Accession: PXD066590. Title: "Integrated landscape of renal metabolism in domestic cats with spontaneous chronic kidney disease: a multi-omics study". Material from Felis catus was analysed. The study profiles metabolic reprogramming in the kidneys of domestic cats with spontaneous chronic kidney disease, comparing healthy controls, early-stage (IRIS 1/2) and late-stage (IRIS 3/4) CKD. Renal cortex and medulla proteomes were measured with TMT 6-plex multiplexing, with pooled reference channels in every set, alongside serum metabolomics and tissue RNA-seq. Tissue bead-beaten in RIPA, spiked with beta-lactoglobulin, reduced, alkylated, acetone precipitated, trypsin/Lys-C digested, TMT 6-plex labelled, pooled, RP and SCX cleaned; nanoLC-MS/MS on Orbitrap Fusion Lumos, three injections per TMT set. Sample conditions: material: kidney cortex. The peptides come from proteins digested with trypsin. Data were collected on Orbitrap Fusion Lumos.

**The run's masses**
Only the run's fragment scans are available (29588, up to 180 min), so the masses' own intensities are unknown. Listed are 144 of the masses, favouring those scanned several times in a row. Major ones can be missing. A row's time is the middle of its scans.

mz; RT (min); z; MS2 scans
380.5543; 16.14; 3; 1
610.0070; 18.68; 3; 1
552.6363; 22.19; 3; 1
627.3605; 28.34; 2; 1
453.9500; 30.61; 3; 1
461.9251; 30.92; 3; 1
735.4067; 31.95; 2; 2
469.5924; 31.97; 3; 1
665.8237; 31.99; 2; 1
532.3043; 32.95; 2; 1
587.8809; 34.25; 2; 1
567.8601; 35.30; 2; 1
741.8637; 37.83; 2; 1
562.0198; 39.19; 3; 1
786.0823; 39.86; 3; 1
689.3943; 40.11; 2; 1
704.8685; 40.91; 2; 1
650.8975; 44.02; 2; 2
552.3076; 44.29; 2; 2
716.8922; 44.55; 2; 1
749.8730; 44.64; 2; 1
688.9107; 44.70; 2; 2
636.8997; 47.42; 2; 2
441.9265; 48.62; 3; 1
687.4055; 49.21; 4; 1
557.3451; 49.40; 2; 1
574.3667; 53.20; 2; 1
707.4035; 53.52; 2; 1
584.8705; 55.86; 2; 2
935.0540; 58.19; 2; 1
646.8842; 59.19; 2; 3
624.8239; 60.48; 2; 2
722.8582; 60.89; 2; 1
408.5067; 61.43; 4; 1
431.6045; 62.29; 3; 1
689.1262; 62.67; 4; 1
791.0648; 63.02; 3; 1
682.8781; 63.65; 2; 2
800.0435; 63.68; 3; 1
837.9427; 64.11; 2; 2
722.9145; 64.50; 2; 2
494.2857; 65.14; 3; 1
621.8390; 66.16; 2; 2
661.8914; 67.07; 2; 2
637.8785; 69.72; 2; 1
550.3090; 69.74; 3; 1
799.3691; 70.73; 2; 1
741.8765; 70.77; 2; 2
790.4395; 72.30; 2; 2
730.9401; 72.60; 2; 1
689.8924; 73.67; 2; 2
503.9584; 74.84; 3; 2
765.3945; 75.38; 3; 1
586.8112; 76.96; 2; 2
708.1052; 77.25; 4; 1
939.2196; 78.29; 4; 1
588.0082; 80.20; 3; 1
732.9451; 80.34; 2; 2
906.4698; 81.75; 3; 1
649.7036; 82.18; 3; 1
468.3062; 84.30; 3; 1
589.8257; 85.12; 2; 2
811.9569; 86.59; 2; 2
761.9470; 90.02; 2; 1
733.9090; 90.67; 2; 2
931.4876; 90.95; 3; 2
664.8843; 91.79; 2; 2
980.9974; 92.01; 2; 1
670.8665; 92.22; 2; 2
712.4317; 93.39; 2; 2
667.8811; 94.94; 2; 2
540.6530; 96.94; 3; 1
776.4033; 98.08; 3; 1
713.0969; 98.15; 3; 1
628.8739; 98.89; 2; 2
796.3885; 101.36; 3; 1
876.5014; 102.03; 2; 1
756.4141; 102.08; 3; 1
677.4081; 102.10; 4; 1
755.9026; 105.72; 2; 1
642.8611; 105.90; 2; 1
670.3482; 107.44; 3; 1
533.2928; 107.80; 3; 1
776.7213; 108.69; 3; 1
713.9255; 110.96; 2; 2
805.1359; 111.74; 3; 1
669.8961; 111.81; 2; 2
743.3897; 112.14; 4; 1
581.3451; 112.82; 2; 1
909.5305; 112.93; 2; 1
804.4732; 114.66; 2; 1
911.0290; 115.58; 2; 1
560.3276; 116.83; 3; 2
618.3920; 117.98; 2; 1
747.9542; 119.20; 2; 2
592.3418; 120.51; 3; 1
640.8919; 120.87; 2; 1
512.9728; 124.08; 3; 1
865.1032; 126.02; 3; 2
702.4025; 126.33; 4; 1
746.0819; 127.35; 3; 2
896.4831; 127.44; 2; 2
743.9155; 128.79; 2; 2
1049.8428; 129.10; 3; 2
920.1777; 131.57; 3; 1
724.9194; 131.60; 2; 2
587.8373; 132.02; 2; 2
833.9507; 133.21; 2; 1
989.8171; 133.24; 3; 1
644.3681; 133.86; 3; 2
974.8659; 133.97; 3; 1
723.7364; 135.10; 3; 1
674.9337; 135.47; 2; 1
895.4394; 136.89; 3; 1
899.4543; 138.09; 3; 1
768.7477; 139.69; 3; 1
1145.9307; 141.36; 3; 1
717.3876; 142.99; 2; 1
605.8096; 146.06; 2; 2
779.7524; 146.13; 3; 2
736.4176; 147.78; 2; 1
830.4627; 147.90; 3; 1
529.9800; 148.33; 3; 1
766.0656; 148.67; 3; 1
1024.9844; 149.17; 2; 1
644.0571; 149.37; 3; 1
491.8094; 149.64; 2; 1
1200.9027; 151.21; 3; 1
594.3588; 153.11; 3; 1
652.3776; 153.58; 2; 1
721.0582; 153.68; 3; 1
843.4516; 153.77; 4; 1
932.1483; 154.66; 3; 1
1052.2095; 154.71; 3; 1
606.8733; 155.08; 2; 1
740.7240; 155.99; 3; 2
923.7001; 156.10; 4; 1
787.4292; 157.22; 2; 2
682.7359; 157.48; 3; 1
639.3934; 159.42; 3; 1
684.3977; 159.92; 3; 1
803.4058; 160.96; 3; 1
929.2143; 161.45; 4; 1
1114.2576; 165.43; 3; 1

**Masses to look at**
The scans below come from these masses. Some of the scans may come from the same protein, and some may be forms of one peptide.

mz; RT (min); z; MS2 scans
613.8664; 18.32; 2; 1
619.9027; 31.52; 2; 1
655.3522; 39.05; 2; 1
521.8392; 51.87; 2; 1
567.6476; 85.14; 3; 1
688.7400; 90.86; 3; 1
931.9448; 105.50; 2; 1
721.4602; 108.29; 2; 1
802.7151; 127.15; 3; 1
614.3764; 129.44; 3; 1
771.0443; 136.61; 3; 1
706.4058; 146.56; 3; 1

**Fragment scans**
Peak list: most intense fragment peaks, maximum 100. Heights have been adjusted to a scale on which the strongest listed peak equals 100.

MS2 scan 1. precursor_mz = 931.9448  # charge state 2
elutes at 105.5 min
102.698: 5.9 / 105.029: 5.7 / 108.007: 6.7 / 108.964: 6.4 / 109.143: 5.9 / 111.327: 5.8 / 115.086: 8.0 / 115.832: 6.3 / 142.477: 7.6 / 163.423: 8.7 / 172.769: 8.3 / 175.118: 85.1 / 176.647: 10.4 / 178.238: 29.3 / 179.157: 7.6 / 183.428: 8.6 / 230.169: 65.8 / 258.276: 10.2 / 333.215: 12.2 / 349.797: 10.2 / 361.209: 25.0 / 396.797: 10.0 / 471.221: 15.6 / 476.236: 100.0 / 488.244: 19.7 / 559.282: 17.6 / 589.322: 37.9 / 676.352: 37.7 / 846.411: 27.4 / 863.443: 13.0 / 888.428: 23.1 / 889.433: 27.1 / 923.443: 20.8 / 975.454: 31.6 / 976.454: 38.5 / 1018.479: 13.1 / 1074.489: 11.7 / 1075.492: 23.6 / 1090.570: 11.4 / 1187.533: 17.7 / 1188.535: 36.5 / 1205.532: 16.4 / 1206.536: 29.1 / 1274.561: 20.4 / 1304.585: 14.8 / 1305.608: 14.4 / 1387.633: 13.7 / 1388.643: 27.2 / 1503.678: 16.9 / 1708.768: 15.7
Peak annotations: 476.236 [b2] | 175.118 [y1] | 230.169 [cleaved tag] | 976.454 [y9 M+1] | 589.322 [b3] | 676.352 [b4] | 975.454 [y9] | 846.411 [y8] | 361.209 [b1] | 888.428 [b6] | 1274.561 [y12] | 488.244 [y4] | 1187.533 [y11] | 559.282 [y5] | 1205.532 [b9] | 471.221 [y4-NH3] | 333.215 [a1] | 1074.489 [b8]
Putative peptide: (tmt)-MDLSPDEGMVAPTDR
Confidence in the match: 0.99
Close rivals: none in contention
From: Microtubule-associated protein (MAP4, A0ABI8AQL9)

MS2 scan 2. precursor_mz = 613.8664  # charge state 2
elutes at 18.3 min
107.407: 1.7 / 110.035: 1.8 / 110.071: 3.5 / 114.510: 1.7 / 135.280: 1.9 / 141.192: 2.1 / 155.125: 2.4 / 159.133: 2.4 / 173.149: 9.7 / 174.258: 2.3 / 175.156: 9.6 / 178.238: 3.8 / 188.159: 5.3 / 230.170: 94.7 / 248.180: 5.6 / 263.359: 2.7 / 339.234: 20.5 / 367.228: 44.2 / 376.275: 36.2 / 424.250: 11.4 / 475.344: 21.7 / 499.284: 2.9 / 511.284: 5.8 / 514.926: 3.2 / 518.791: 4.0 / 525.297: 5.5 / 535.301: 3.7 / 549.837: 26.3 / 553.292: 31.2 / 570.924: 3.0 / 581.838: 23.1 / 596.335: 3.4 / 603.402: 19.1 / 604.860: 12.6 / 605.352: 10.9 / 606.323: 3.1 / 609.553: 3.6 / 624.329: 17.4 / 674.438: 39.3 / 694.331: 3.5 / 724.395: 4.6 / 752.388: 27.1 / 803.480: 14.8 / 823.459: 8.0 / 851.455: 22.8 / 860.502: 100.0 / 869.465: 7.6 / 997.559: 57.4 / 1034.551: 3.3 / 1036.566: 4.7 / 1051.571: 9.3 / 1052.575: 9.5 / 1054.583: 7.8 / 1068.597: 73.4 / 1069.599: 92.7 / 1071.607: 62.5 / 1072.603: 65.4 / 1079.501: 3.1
Peak annotations: 860.502 [y6] | 230.170 [cleaved tag] | 367.228 [b1] | 674.438 [y4] | 376.275 [y1] | 553.292 [b3] | 752.388 [b5] | 851.455 [b6] | 475.344 [y2] | 339.234 [a1] | 603.402 [y3] | 624.329 [b4] | 803.480 [y5] | 604.860 [parent-H2O 2+] | 424.250 [b2] | 605.352 [parent-NH3 2+] | 823.459 [a6] | 525.297 [a3] | 724.395 [a5] | 110.071 [Imm-H] | 596.335 [a4] | 606.323 [b4-H2O]
Putative peptide: (tmt)-HGEAQVK(tmt)
Confidence in the match: 0.99
Close rivals: none in contention
From: Phosphoglycerate mutase (PGAM1, A0ABI7Y6N8)

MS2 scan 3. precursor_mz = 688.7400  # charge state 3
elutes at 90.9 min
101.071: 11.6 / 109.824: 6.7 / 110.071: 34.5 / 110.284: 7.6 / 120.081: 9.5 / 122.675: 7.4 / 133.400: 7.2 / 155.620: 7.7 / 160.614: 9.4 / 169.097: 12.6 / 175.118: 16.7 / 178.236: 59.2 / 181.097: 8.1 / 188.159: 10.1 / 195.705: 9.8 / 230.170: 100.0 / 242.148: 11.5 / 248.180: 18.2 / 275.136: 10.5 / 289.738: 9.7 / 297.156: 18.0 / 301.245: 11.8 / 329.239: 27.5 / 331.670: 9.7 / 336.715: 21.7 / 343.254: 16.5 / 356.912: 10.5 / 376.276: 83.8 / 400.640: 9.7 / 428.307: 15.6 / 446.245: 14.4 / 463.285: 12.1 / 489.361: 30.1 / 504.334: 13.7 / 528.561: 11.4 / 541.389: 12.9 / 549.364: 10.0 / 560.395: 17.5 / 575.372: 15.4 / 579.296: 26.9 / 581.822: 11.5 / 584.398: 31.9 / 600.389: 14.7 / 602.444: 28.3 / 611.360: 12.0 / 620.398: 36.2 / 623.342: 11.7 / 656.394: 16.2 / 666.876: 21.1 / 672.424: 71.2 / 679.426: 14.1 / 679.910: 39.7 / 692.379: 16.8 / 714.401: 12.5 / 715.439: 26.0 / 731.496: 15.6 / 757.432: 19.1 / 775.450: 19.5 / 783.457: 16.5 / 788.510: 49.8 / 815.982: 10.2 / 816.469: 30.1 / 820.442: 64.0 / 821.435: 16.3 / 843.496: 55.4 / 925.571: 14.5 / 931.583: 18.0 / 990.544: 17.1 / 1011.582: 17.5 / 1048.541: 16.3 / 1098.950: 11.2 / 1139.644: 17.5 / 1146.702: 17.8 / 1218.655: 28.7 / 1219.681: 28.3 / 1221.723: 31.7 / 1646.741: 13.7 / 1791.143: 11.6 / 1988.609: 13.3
Peak annotations: 230.170 [cleaved tag] | 376.276 [y1] | 843.496 [b5] | 788.510 [y5] | 110.071 [Imm-H] | 584.398 [b3] | 1221.723 [y9] | 489.361 [y2] | 602.444 [y3] | 715.439 [b4] | 666.876 [y10-NH3 2+] | 297.156 [internal QPA] | 1011.582 [b7] | 1139.644 [b8] | 343.254 [b1] | 731.496 [y4] | 925.571 [y6] | 463.285 [y6 2+] | 611.360 [y9 2+] | 101.071 [Imm-Q]
Putative peptide: (tmt)-LLQMQPAQHGEIIK(tmt)
Confidence in the match: 0.99
Close rivals: none in contention
From: AP-3 complex subunit beta (AP3B1, A0ABI7Y2X3)

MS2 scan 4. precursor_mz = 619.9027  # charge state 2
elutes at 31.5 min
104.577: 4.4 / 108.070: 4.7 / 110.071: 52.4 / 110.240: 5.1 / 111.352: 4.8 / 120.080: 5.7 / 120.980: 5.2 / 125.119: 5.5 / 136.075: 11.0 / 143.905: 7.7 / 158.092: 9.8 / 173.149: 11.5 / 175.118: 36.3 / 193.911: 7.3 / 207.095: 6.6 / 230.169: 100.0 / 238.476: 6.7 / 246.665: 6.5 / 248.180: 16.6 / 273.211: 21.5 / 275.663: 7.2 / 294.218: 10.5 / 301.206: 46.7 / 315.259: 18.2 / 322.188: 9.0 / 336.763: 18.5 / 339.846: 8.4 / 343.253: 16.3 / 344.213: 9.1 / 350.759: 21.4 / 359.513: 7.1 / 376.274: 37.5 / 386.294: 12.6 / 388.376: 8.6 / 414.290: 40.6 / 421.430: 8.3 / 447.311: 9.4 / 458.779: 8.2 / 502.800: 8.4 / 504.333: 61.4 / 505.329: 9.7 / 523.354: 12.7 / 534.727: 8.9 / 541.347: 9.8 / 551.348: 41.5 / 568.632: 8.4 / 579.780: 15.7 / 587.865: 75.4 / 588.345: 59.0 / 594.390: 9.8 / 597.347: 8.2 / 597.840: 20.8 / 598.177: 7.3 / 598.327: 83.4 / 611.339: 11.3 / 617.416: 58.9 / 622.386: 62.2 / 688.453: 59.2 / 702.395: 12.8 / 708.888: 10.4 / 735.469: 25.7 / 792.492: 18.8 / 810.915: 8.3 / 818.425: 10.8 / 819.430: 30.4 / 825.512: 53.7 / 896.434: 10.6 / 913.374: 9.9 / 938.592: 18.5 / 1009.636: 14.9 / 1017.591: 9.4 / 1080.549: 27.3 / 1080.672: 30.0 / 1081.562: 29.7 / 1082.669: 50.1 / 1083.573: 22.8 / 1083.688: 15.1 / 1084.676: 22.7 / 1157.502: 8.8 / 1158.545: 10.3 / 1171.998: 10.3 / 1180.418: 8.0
Peak annotations: 230.169 [cleaved tag] | 622.386 [b4] | 504.333 [y3] | 688.453 [y5] | 617.416 [y4] | 825.512 [y6] | 110.071 [Imm-H] | 301.206 [b1] | 551.348 [b3] | 414.290 [b2] | 376.274 [y1] | 735.469 [b5] | 273.211 [a1] | 792.492 [b6] | 938.592 [y7] | 523.354 [a3] | 386.294 [a2] | 594.390 [a4] | 447.311 [y2] | 322.188 [internal LHA]
Putative peptide: (tmt)-ALHALGAK(tmt)
Confidence in the match: 0.99
Close rivals: none in contention
From: Carbonyl reductase [NADPH] 2-like (A0ABI7Y459)

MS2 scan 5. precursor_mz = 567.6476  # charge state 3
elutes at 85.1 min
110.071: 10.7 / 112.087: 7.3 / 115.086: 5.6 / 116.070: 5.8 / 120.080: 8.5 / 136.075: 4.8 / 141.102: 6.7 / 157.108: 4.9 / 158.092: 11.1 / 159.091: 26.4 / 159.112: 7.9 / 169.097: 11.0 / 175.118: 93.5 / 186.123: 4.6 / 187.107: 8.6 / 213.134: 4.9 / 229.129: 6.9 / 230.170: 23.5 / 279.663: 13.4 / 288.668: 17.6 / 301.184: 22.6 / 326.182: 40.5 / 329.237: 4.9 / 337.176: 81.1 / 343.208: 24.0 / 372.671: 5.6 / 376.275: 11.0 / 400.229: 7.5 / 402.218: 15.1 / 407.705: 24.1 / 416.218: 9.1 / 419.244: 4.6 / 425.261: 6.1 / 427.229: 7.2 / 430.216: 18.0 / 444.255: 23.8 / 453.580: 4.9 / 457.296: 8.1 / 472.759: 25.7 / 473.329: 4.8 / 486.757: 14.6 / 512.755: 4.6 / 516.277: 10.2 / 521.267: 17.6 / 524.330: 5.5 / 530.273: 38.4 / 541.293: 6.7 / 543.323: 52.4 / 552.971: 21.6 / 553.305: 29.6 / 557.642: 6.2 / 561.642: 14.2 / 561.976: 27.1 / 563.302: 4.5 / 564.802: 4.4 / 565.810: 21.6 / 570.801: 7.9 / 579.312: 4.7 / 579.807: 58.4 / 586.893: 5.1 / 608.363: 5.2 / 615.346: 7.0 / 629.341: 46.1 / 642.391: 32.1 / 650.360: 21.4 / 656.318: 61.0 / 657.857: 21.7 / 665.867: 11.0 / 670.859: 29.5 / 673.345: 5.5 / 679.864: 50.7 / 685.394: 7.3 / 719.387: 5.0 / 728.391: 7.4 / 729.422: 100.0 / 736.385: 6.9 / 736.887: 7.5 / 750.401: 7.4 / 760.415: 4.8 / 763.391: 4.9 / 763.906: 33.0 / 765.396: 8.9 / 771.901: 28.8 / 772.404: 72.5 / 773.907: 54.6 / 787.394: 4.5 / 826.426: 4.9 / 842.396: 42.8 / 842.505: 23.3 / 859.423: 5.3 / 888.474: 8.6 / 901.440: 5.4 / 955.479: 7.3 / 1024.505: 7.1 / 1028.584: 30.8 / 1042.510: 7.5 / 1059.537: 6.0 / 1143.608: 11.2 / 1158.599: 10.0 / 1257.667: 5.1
Peak annotations: 729.422 [y7] | 175.118 [y1] | 337.176 [b4 2+] | 656.318 [b4-NH3] | 579.807 [b8 2+] | 543.323 [y5] | 679.864 [b10 2+] | 629.341 [b9 2+] | 842.396 [b5-NH3] | 326.182 [y3-NH3] | 530.273 [b7 2+] | 763.906 [b12 2+] | 642.391 [y6] | 1028.584 [y9] | 670.859 [b10-H2O 2+] | 561.976 [parent-H2O 3+ M+1] | 159.091 [Imm-W] | 343.208 [y3] | 444.255 [y4] | 230.170 [cleaved tag] | 842.505 [y8] | 650.360 [y11 2+] | 430.216 [b5 2+] | 521.267 [b7-H2O 2+] | 402.218 [b2] | 486.757 [b6 2+] | 561.642 [parent-H2O 3+] | 279.663 [b3 2+] | 1143.608 [y10] | 158.092 [y1-NH3] | 169.097 [internal PA] | 1158.599 [b8] | 187.107 [internal SV] | 159.112 [internal SV-CO] | 570.801 [b8-H2O 2+] | 1042.510 [b7-NH3] | 728.391 [b11 2+] | 112.087 [Imm-R-NH3] | 955.479 [b6-NH3] | 427.229 [y4-NH3] | 229.129 [y2-NH3] | 141.102 [internal PA-CO] | 541.293 [b3-NH3] | 1059.537 [b7] | 673.345 [b4] | 859.423 [b5] | 1257.667 [b9] | 719.387 [b11-H2O 2+] | 157.108 [y1-H2O] | 563.302 [y10-H2O 2+]
Putative peptide: (tmt)-GDRDWISVVTPAR
Confidence in the match: 0.99
Close rivals: none in contention
From: Uromodulin (UMOD, A0ABI7Z939)

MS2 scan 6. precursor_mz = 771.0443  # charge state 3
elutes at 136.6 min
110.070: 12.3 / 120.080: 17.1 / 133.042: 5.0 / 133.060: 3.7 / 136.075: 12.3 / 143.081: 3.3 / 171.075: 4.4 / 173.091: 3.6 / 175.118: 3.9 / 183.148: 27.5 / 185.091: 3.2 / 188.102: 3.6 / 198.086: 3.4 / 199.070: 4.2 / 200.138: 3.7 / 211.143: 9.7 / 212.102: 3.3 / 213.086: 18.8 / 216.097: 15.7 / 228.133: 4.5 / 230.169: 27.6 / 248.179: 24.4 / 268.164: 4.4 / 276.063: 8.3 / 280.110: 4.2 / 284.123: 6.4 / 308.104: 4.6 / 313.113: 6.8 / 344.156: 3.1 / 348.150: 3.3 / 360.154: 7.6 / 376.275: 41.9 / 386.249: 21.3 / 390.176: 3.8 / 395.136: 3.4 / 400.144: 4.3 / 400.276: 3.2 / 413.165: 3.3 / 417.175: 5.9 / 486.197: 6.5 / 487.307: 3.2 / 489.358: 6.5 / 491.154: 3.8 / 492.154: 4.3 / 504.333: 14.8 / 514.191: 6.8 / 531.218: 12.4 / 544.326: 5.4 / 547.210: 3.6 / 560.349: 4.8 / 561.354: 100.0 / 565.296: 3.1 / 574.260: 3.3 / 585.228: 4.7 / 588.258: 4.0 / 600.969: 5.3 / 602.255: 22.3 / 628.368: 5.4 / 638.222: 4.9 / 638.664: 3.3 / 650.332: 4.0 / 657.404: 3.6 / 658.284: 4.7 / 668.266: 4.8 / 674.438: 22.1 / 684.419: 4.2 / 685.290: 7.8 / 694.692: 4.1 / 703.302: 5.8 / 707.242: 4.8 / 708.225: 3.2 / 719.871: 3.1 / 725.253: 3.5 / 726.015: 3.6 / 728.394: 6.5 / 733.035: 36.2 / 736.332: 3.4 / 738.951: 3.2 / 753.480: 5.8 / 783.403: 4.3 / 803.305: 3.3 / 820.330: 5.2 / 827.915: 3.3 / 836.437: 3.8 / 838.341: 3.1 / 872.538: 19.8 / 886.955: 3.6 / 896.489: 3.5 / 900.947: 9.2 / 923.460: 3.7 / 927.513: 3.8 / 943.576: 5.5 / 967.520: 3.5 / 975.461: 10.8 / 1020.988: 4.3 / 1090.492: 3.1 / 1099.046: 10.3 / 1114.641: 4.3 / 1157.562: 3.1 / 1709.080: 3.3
Peak annotations: 561.354 [y3] | 376.275 [y1] | 230.169 [cleaved tag] | 183.148 [internal LP-CO] | 602.255 [internal PDFGNA] | 674.438 [y4] | 386.249 [y5 2+] | 872.538 [y6] | 213.086 [internal PD] | 120.080 [Imm-F] | 216.097 [b2] | 504.333 [y2] | 531.218 [internal PDFGN] | 1099.046 [y18 2+] | 211.143 [internal LP] | 276.063 [internal DC(cam)] | 360.154 [internal PDF] | 313.113 [b3-H2O] | 728.394 [y12-H2O 2+] | 417.175 [internal PDFG] | 943.576 [y7] | 544.326 [y3-NH3] | 820.330 [b7-H2O] | 133.042 [Imm-C(cam)] | 638.222 [b5] | 707.242 [b6-H2O] | 308.104 [internal C(cam)F] | 268.164 [internal PIG] | 1114.641 [y9] | 199.070 [b2-NH3] | 280.110 [internal C(cam)F-CO] | 390.176 [internal FGNA] | 491.154 [b4] | 188.102 [a2] | 173.091 [internal AT] | 725.253 [b6] | 395.136 [internal C(cam)FS] | 198.086 [b2-H2O] | 185.091 [internal PD-CO] | 708.225 [b6-NH3] | 487.307 [y2-NH3] | 344.156 [internal GNAT] | 838.341 [b7]
Putative peptide: NTDC(cam)FSLPDFGNATPIGQK(tmt)
Confidence in the match: 0.99
Close rivals: none in contention
From: Sushi domain-containing protein (CFH, A0ABI7ZF47)

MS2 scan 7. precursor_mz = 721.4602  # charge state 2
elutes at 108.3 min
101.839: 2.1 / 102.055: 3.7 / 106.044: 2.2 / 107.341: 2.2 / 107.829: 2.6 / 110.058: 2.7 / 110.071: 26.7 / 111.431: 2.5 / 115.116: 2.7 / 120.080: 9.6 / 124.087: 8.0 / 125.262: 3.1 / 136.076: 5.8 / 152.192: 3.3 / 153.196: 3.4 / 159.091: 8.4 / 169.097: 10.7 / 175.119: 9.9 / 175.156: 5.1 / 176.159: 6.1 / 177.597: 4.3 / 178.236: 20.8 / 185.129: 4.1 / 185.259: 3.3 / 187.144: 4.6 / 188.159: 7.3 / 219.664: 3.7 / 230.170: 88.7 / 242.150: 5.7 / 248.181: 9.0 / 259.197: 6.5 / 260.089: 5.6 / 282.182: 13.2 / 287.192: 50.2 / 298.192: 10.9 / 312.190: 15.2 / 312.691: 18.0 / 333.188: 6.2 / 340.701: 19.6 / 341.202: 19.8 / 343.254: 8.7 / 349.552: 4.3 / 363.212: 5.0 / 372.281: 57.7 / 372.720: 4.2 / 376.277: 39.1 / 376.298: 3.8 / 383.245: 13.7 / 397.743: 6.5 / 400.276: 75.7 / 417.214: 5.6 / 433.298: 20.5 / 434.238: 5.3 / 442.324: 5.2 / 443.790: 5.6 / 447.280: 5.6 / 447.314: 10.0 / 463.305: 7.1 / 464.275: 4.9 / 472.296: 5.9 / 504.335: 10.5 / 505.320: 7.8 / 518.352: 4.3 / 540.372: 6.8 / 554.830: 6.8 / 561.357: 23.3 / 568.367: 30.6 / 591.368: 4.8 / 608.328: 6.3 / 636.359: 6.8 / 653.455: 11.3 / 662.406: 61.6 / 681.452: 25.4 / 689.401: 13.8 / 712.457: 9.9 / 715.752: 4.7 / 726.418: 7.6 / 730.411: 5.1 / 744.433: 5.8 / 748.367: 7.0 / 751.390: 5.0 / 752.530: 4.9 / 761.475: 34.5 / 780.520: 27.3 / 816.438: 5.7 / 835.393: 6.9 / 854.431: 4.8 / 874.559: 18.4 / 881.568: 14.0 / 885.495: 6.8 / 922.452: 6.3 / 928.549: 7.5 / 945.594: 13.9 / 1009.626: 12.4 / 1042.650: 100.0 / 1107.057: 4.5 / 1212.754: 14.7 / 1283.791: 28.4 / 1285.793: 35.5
Peak annotations: 1042.650 [y9] | 230.170 [cleaved tag] | 400.276 [b2] | 662.406 [y5] | 372.281 [a2] | 287.192 [b1] | 376.277 [y1] | 761.475 [y6] | 568.367 [b4] | 780.520 [b6] | 681.452 [b5] | 561.357 [y4] | 433.298 [y2] | 874.559 [y7] | 881.568 [b7] | 945.594 [y8] | 282.182 [internal LPA] | 1009.626 [b9] | 653.455 [a5] | 169.097 [internal PA] | 504.335 [y3] | 712.457 [parent-H2O 2+] | 540.372 [a4] | 259.197 [a1] | 752.530 [a6] | 185.129 [internal AL]
Putative peptide: (tmt)-GLPALVTGAGK(tmt)
Confidence in the match: 0.99
Close rivals: none in contention
From: Carbonyl reductase [NADPH] 2-like (A0ABI7Y459)

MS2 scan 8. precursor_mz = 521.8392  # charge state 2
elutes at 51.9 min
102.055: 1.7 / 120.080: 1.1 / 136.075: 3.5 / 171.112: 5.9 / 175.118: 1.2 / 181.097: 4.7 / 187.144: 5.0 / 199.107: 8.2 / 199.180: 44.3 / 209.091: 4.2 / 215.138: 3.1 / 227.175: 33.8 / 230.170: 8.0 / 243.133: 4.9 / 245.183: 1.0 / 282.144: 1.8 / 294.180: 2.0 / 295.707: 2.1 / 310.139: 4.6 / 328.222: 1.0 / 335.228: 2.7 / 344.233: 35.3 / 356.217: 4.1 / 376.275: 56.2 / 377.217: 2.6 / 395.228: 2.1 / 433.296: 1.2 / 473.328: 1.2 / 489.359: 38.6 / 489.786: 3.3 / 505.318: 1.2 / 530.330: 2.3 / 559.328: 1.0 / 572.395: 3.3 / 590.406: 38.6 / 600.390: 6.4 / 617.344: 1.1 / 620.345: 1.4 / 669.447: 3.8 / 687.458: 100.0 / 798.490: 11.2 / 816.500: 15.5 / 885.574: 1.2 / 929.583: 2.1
Peak annotations: 687.458 [y4] | 376.275 [y1] | 199.180 [a2] | 489.359 [y2] | 590.406 [y3] | 344.233 [y4 2+] | 227.175 [b2] | 816.500 [y5] | 798.490 [y5-H2O] | 199.107 [internal PT] | 230.170 [cleaved tag] | 171.112 [internal PT-CO] | 187.144 [internal TL-CO] | 243.133 [internal LE] | 181.097 [internal PT-H2O] | 356.217 [b3] | 669.447 [y4-H2O] | 572.395 [y3-H2O] | 215.138 [internal TL] | 335.228 [y4-H2O 2+] | 929.583 [y6] | 102.055 [Imm-E] | 328.222 [a3]
Putative peptide: ILEPTLK(tmt)
Confidence in the match: 0.99
Close rivals: none in contention
From: Vitamin D-binding protein (GC, A0ABI7XRM3)

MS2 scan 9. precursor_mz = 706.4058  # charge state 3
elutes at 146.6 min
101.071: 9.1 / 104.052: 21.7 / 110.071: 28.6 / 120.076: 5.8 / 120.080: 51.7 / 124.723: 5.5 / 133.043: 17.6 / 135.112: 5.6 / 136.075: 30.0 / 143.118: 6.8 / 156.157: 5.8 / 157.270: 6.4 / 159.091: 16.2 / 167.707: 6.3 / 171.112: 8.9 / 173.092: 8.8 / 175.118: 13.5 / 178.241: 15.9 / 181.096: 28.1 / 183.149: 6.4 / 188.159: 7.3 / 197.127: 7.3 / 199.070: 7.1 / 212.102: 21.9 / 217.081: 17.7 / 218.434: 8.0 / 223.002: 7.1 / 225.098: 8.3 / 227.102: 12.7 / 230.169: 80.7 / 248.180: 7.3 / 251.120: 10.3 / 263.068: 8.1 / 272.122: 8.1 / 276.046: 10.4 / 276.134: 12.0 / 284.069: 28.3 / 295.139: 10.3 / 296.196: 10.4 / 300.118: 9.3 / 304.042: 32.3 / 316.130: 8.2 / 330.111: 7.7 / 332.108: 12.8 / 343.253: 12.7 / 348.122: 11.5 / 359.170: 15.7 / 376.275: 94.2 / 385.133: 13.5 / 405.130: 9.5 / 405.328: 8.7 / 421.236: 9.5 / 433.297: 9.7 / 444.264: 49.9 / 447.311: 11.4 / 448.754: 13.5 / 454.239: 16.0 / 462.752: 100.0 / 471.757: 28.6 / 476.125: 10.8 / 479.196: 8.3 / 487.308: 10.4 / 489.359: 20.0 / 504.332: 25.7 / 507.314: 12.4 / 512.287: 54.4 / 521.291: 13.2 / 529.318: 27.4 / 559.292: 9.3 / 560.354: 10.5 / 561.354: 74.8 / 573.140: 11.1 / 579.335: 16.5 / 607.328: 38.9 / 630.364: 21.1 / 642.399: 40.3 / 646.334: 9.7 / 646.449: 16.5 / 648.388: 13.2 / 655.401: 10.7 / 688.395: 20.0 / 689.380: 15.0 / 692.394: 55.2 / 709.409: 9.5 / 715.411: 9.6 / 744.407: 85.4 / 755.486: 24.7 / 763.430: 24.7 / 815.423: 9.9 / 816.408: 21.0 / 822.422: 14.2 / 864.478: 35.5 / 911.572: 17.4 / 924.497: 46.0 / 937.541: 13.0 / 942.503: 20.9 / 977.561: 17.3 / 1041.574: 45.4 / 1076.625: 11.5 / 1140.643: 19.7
Peak annotations: 376.275 [y1] | 744.407 [b5] | 230.169 [cleaved tag] | 561.354 [y3] | 692.394 [y4] | 444.264 [b2] | 924.497 [b7-H2O] | 1041.574 [b8] | 864.478 [y6] | 504.332 [y2] | 763.430 [y5] | 104.052 [Imm-M] | 630.364 [b4] | 942.503 [b7] | 1140.643 [b9] | 977.561 [y7] | 1076.625 [y8] | 487.308 [y2-NH3] | 101.071 [Imm-Q]
Putative peptide: (tmt)-VN(deam)SVNPTVVLTAMGQK(tmt)
Confidence in the match: 0.98
Close rivals: none in contention
From: Carbonyl reductase [NADPH] 2-like (A0ABI7Y459)

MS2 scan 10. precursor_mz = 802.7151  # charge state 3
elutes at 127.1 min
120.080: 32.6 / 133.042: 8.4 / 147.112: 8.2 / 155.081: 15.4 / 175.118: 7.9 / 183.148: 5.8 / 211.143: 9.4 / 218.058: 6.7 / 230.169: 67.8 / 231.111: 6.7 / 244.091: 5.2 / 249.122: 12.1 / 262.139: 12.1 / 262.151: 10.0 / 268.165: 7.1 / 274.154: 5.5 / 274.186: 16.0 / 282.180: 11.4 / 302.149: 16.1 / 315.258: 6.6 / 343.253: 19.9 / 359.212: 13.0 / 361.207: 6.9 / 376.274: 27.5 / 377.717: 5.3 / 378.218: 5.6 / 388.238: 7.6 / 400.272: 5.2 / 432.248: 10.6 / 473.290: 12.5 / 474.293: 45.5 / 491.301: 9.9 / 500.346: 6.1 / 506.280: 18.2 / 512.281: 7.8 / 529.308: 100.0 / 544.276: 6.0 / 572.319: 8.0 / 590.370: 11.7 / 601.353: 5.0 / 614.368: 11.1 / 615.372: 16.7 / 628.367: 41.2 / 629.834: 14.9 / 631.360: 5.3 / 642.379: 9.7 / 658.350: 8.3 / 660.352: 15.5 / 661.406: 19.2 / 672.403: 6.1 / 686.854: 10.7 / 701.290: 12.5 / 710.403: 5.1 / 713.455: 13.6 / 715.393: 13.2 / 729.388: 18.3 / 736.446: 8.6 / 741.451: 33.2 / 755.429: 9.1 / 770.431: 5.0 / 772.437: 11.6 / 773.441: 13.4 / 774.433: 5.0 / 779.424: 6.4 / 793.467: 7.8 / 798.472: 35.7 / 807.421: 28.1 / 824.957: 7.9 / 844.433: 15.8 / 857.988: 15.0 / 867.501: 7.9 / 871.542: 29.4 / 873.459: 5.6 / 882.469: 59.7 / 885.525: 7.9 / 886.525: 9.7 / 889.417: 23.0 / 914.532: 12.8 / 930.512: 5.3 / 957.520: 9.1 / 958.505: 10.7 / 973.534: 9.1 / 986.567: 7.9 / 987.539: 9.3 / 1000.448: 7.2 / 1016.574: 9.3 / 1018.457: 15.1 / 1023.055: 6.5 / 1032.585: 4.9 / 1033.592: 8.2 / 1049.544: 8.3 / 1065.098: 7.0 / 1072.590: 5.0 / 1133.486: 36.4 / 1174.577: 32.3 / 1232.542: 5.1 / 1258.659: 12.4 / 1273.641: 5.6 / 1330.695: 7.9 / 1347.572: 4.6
Peak annotations: 529.308 [y5] | 230.169 [cleaved tag] | 474.293 [b2] | 628.367 [b4] | 1133.486 [y10] | 798.472 [b6] | 741.451 [b5] | 1174.577 [b9] | 889.417 [y8] | 343.253 [b1] | 729.388 [y7] | 1018.457 [y9] | 713.455 [a5] | 958.505 [b7] | 262.151 [y2] | 133.042 [Imm-C(cam)] | 658.350 [y6] | 175.118 [y1] | 512.281 [y5-NH3] | 1000.448 [y9-H2O] | 268.165 [internal PGL] | 315.258 [a1] | 1273.641 [b10] | 930.512 [a7] | 1347.572 [y12]
Putative peptide: (tmt)-LMPGLGC(cam)TDVDEC(cam)AEPGLSR
Confidence in the match: 0.99
Close rivals: none in contention
From: Uromodulin (UMOD, A0ABI7Z939)

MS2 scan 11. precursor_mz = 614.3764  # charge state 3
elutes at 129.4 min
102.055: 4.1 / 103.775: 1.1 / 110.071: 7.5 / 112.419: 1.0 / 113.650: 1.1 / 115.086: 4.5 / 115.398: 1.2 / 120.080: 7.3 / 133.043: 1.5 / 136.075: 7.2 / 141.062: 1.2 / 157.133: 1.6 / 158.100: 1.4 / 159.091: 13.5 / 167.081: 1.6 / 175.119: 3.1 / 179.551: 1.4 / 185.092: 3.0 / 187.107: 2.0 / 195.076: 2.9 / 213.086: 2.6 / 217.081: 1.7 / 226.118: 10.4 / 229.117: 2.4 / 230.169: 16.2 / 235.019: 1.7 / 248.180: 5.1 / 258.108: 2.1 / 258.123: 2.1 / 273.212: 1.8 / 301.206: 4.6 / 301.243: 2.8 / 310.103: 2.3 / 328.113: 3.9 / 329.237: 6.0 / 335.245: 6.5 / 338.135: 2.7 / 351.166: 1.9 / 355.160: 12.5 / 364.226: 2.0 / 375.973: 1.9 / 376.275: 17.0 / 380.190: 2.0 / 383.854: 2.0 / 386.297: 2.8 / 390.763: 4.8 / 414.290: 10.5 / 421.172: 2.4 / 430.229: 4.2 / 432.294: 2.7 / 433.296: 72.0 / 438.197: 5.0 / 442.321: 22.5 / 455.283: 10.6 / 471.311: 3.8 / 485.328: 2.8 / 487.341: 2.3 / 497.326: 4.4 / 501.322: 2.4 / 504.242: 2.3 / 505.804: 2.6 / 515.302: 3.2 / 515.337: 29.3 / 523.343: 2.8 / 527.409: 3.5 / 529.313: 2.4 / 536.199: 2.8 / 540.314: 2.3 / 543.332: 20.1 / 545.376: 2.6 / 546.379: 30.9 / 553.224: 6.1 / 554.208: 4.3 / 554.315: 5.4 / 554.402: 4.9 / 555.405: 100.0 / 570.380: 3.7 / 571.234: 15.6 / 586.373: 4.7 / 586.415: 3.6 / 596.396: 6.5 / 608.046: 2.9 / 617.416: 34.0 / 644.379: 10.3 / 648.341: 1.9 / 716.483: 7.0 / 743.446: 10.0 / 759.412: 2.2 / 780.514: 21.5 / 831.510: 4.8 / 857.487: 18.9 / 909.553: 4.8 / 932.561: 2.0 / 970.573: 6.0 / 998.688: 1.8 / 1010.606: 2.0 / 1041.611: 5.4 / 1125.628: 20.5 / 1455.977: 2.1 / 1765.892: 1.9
Peak annotations: 555.405 [b3] | 433.296 [y2] | 617.416 [y4] | 546.379 [y3] | 442.321 [b2] | 780.514 [b5] | 1125.628 [b8] | 376.275 [y1] | 230.169 [cleaved tag] | 571.234 [internal PQETD] | 355.160 [internal PQE] | 226.118 [internal PQ] | 716.483 [y5] | 329.237 [b1] | 831.510 [y6] | 909.553 [b6] | 102.055 [Imm-E] | 527.409 [a3] | 301.243 [a1] | 258.108 [internal QE] | 932.561 [y7] | 1010.606 [b7] | 217.081 [internal TD]
Putative peptide: (tmt)-VLLPQETDVALGK(tmt)
Confidence in the match: 0.99
Close rivals: none in contention
From: Microtubule-associated protein (MAP4, A0ABI8AQL9)

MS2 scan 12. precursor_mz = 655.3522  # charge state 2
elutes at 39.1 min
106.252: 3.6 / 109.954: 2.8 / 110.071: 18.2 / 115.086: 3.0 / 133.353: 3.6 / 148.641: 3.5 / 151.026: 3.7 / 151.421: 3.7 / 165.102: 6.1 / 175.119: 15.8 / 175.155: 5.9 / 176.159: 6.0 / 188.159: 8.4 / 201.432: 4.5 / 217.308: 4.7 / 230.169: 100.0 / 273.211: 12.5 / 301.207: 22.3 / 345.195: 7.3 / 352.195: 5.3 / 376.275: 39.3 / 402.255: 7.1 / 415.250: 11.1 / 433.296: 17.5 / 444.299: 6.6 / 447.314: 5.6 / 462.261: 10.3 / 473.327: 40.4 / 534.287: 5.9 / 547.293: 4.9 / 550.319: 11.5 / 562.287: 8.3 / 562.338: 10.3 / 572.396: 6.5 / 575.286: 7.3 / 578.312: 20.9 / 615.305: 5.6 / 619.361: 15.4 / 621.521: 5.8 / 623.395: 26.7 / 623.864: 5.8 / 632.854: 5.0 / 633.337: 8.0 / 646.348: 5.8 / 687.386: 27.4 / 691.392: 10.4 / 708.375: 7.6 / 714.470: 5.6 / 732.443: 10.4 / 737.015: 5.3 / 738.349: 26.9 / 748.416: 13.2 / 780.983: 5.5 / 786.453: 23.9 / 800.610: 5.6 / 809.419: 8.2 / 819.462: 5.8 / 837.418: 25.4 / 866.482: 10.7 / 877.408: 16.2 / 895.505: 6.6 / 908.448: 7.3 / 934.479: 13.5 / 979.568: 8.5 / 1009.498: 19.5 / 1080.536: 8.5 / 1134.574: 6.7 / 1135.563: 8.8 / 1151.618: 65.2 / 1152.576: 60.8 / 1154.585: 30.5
Peak annotations: 230.169 [cleaved tag] | 376.275 [y1] | 301.207 [b1] | 1009.498 [y6] | 433.296 [y2] | 877.408 [b5] | 748.416 [y4] | 273.211 [a1] | 562.338 [y3] | 562.287 [b3] | 908.448 [y5] | 402.255 [b2] | 534.287 [a3] | 646.348 [parent-H2O 2+]
Putative peptide: (tmt)-ATC(cam)WEGK(tmt)
Confidence in the match: 0.99
Close rivals: none in contention
From: Sushi domain-containing protein (CFH, A0ABI7ZF47)

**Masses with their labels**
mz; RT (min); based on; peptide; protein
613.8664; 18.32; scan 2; (tmt)-HGEAQVK(tmt); PGAM1
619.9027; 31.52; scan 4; (tmt)-ALHALGAK(tmt); Carbonyl reductase [NADPH] 2-like (A0ABI7Y459)
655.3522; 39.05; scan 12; (tmt)-ATC(cam)WEGK(tmt); CFH
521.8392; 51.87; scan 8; ILEPTLK(tmt); Vitamin D-binding protein (A0ABI7XRM3)
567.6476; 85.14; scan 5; (tmt)-GDRDWISVVTPAR; UMOD
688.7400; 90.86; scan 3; (tmt)-LLQMQPAQHGEIIK(tmt); AP3B1
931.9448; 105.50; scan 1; (tmt)-MDLSPDEGMVAPTDR; MAP4
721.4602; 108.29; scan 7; (tmt)-GLPALVTGAGK(tmt); Carbonyl reductase [NADPH] 2-like (A0ABI7Y459)
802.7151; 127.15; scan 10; (tmt)-LMPGLGC(cam)TDVDEC(cam)AEPGLSR; UMOD
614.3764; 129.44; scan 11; (tmt)-VLLPQETDVALGK(tmt); MAP4
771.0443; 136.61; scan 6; NTDC(cam)FSLPDFGNATPIGQK(tmt); CFH
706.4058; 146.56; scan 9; (tmt)-VN(deam)SVNPTVVLTAMGQK(tmt); Carbonyl reductase [NADPH] 2-like (A0ABI7Y459)

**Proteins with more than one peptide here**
- Scans 1 and 11: 2 peptides of Microtubule-associated protein (MAP4, A0ABI8AQL9). These scans cover residues 365-379 and 483-495 of its 1134 residues.
- Scans 4, 7 and 9: 3 peptides of Carbonyl reductase [NADPH] 2-like (A0ABI7Y459). These scans cover residues 77-87, 96-103 and 244-259 of its 314 residues.
- Scans 5 and 10: 2 peptides of Uromodulin (UMOD, A0ABI7Z939). These scans cover residues 102-121 and 374-386 of its 642 residues.
- Scans 6 and 12: 2 peptides of Sushi domain-containing protein (CFH, A0ABI7ZF47). These scans cover residues 993-1011 and 1164-1170 of its 1181 residues.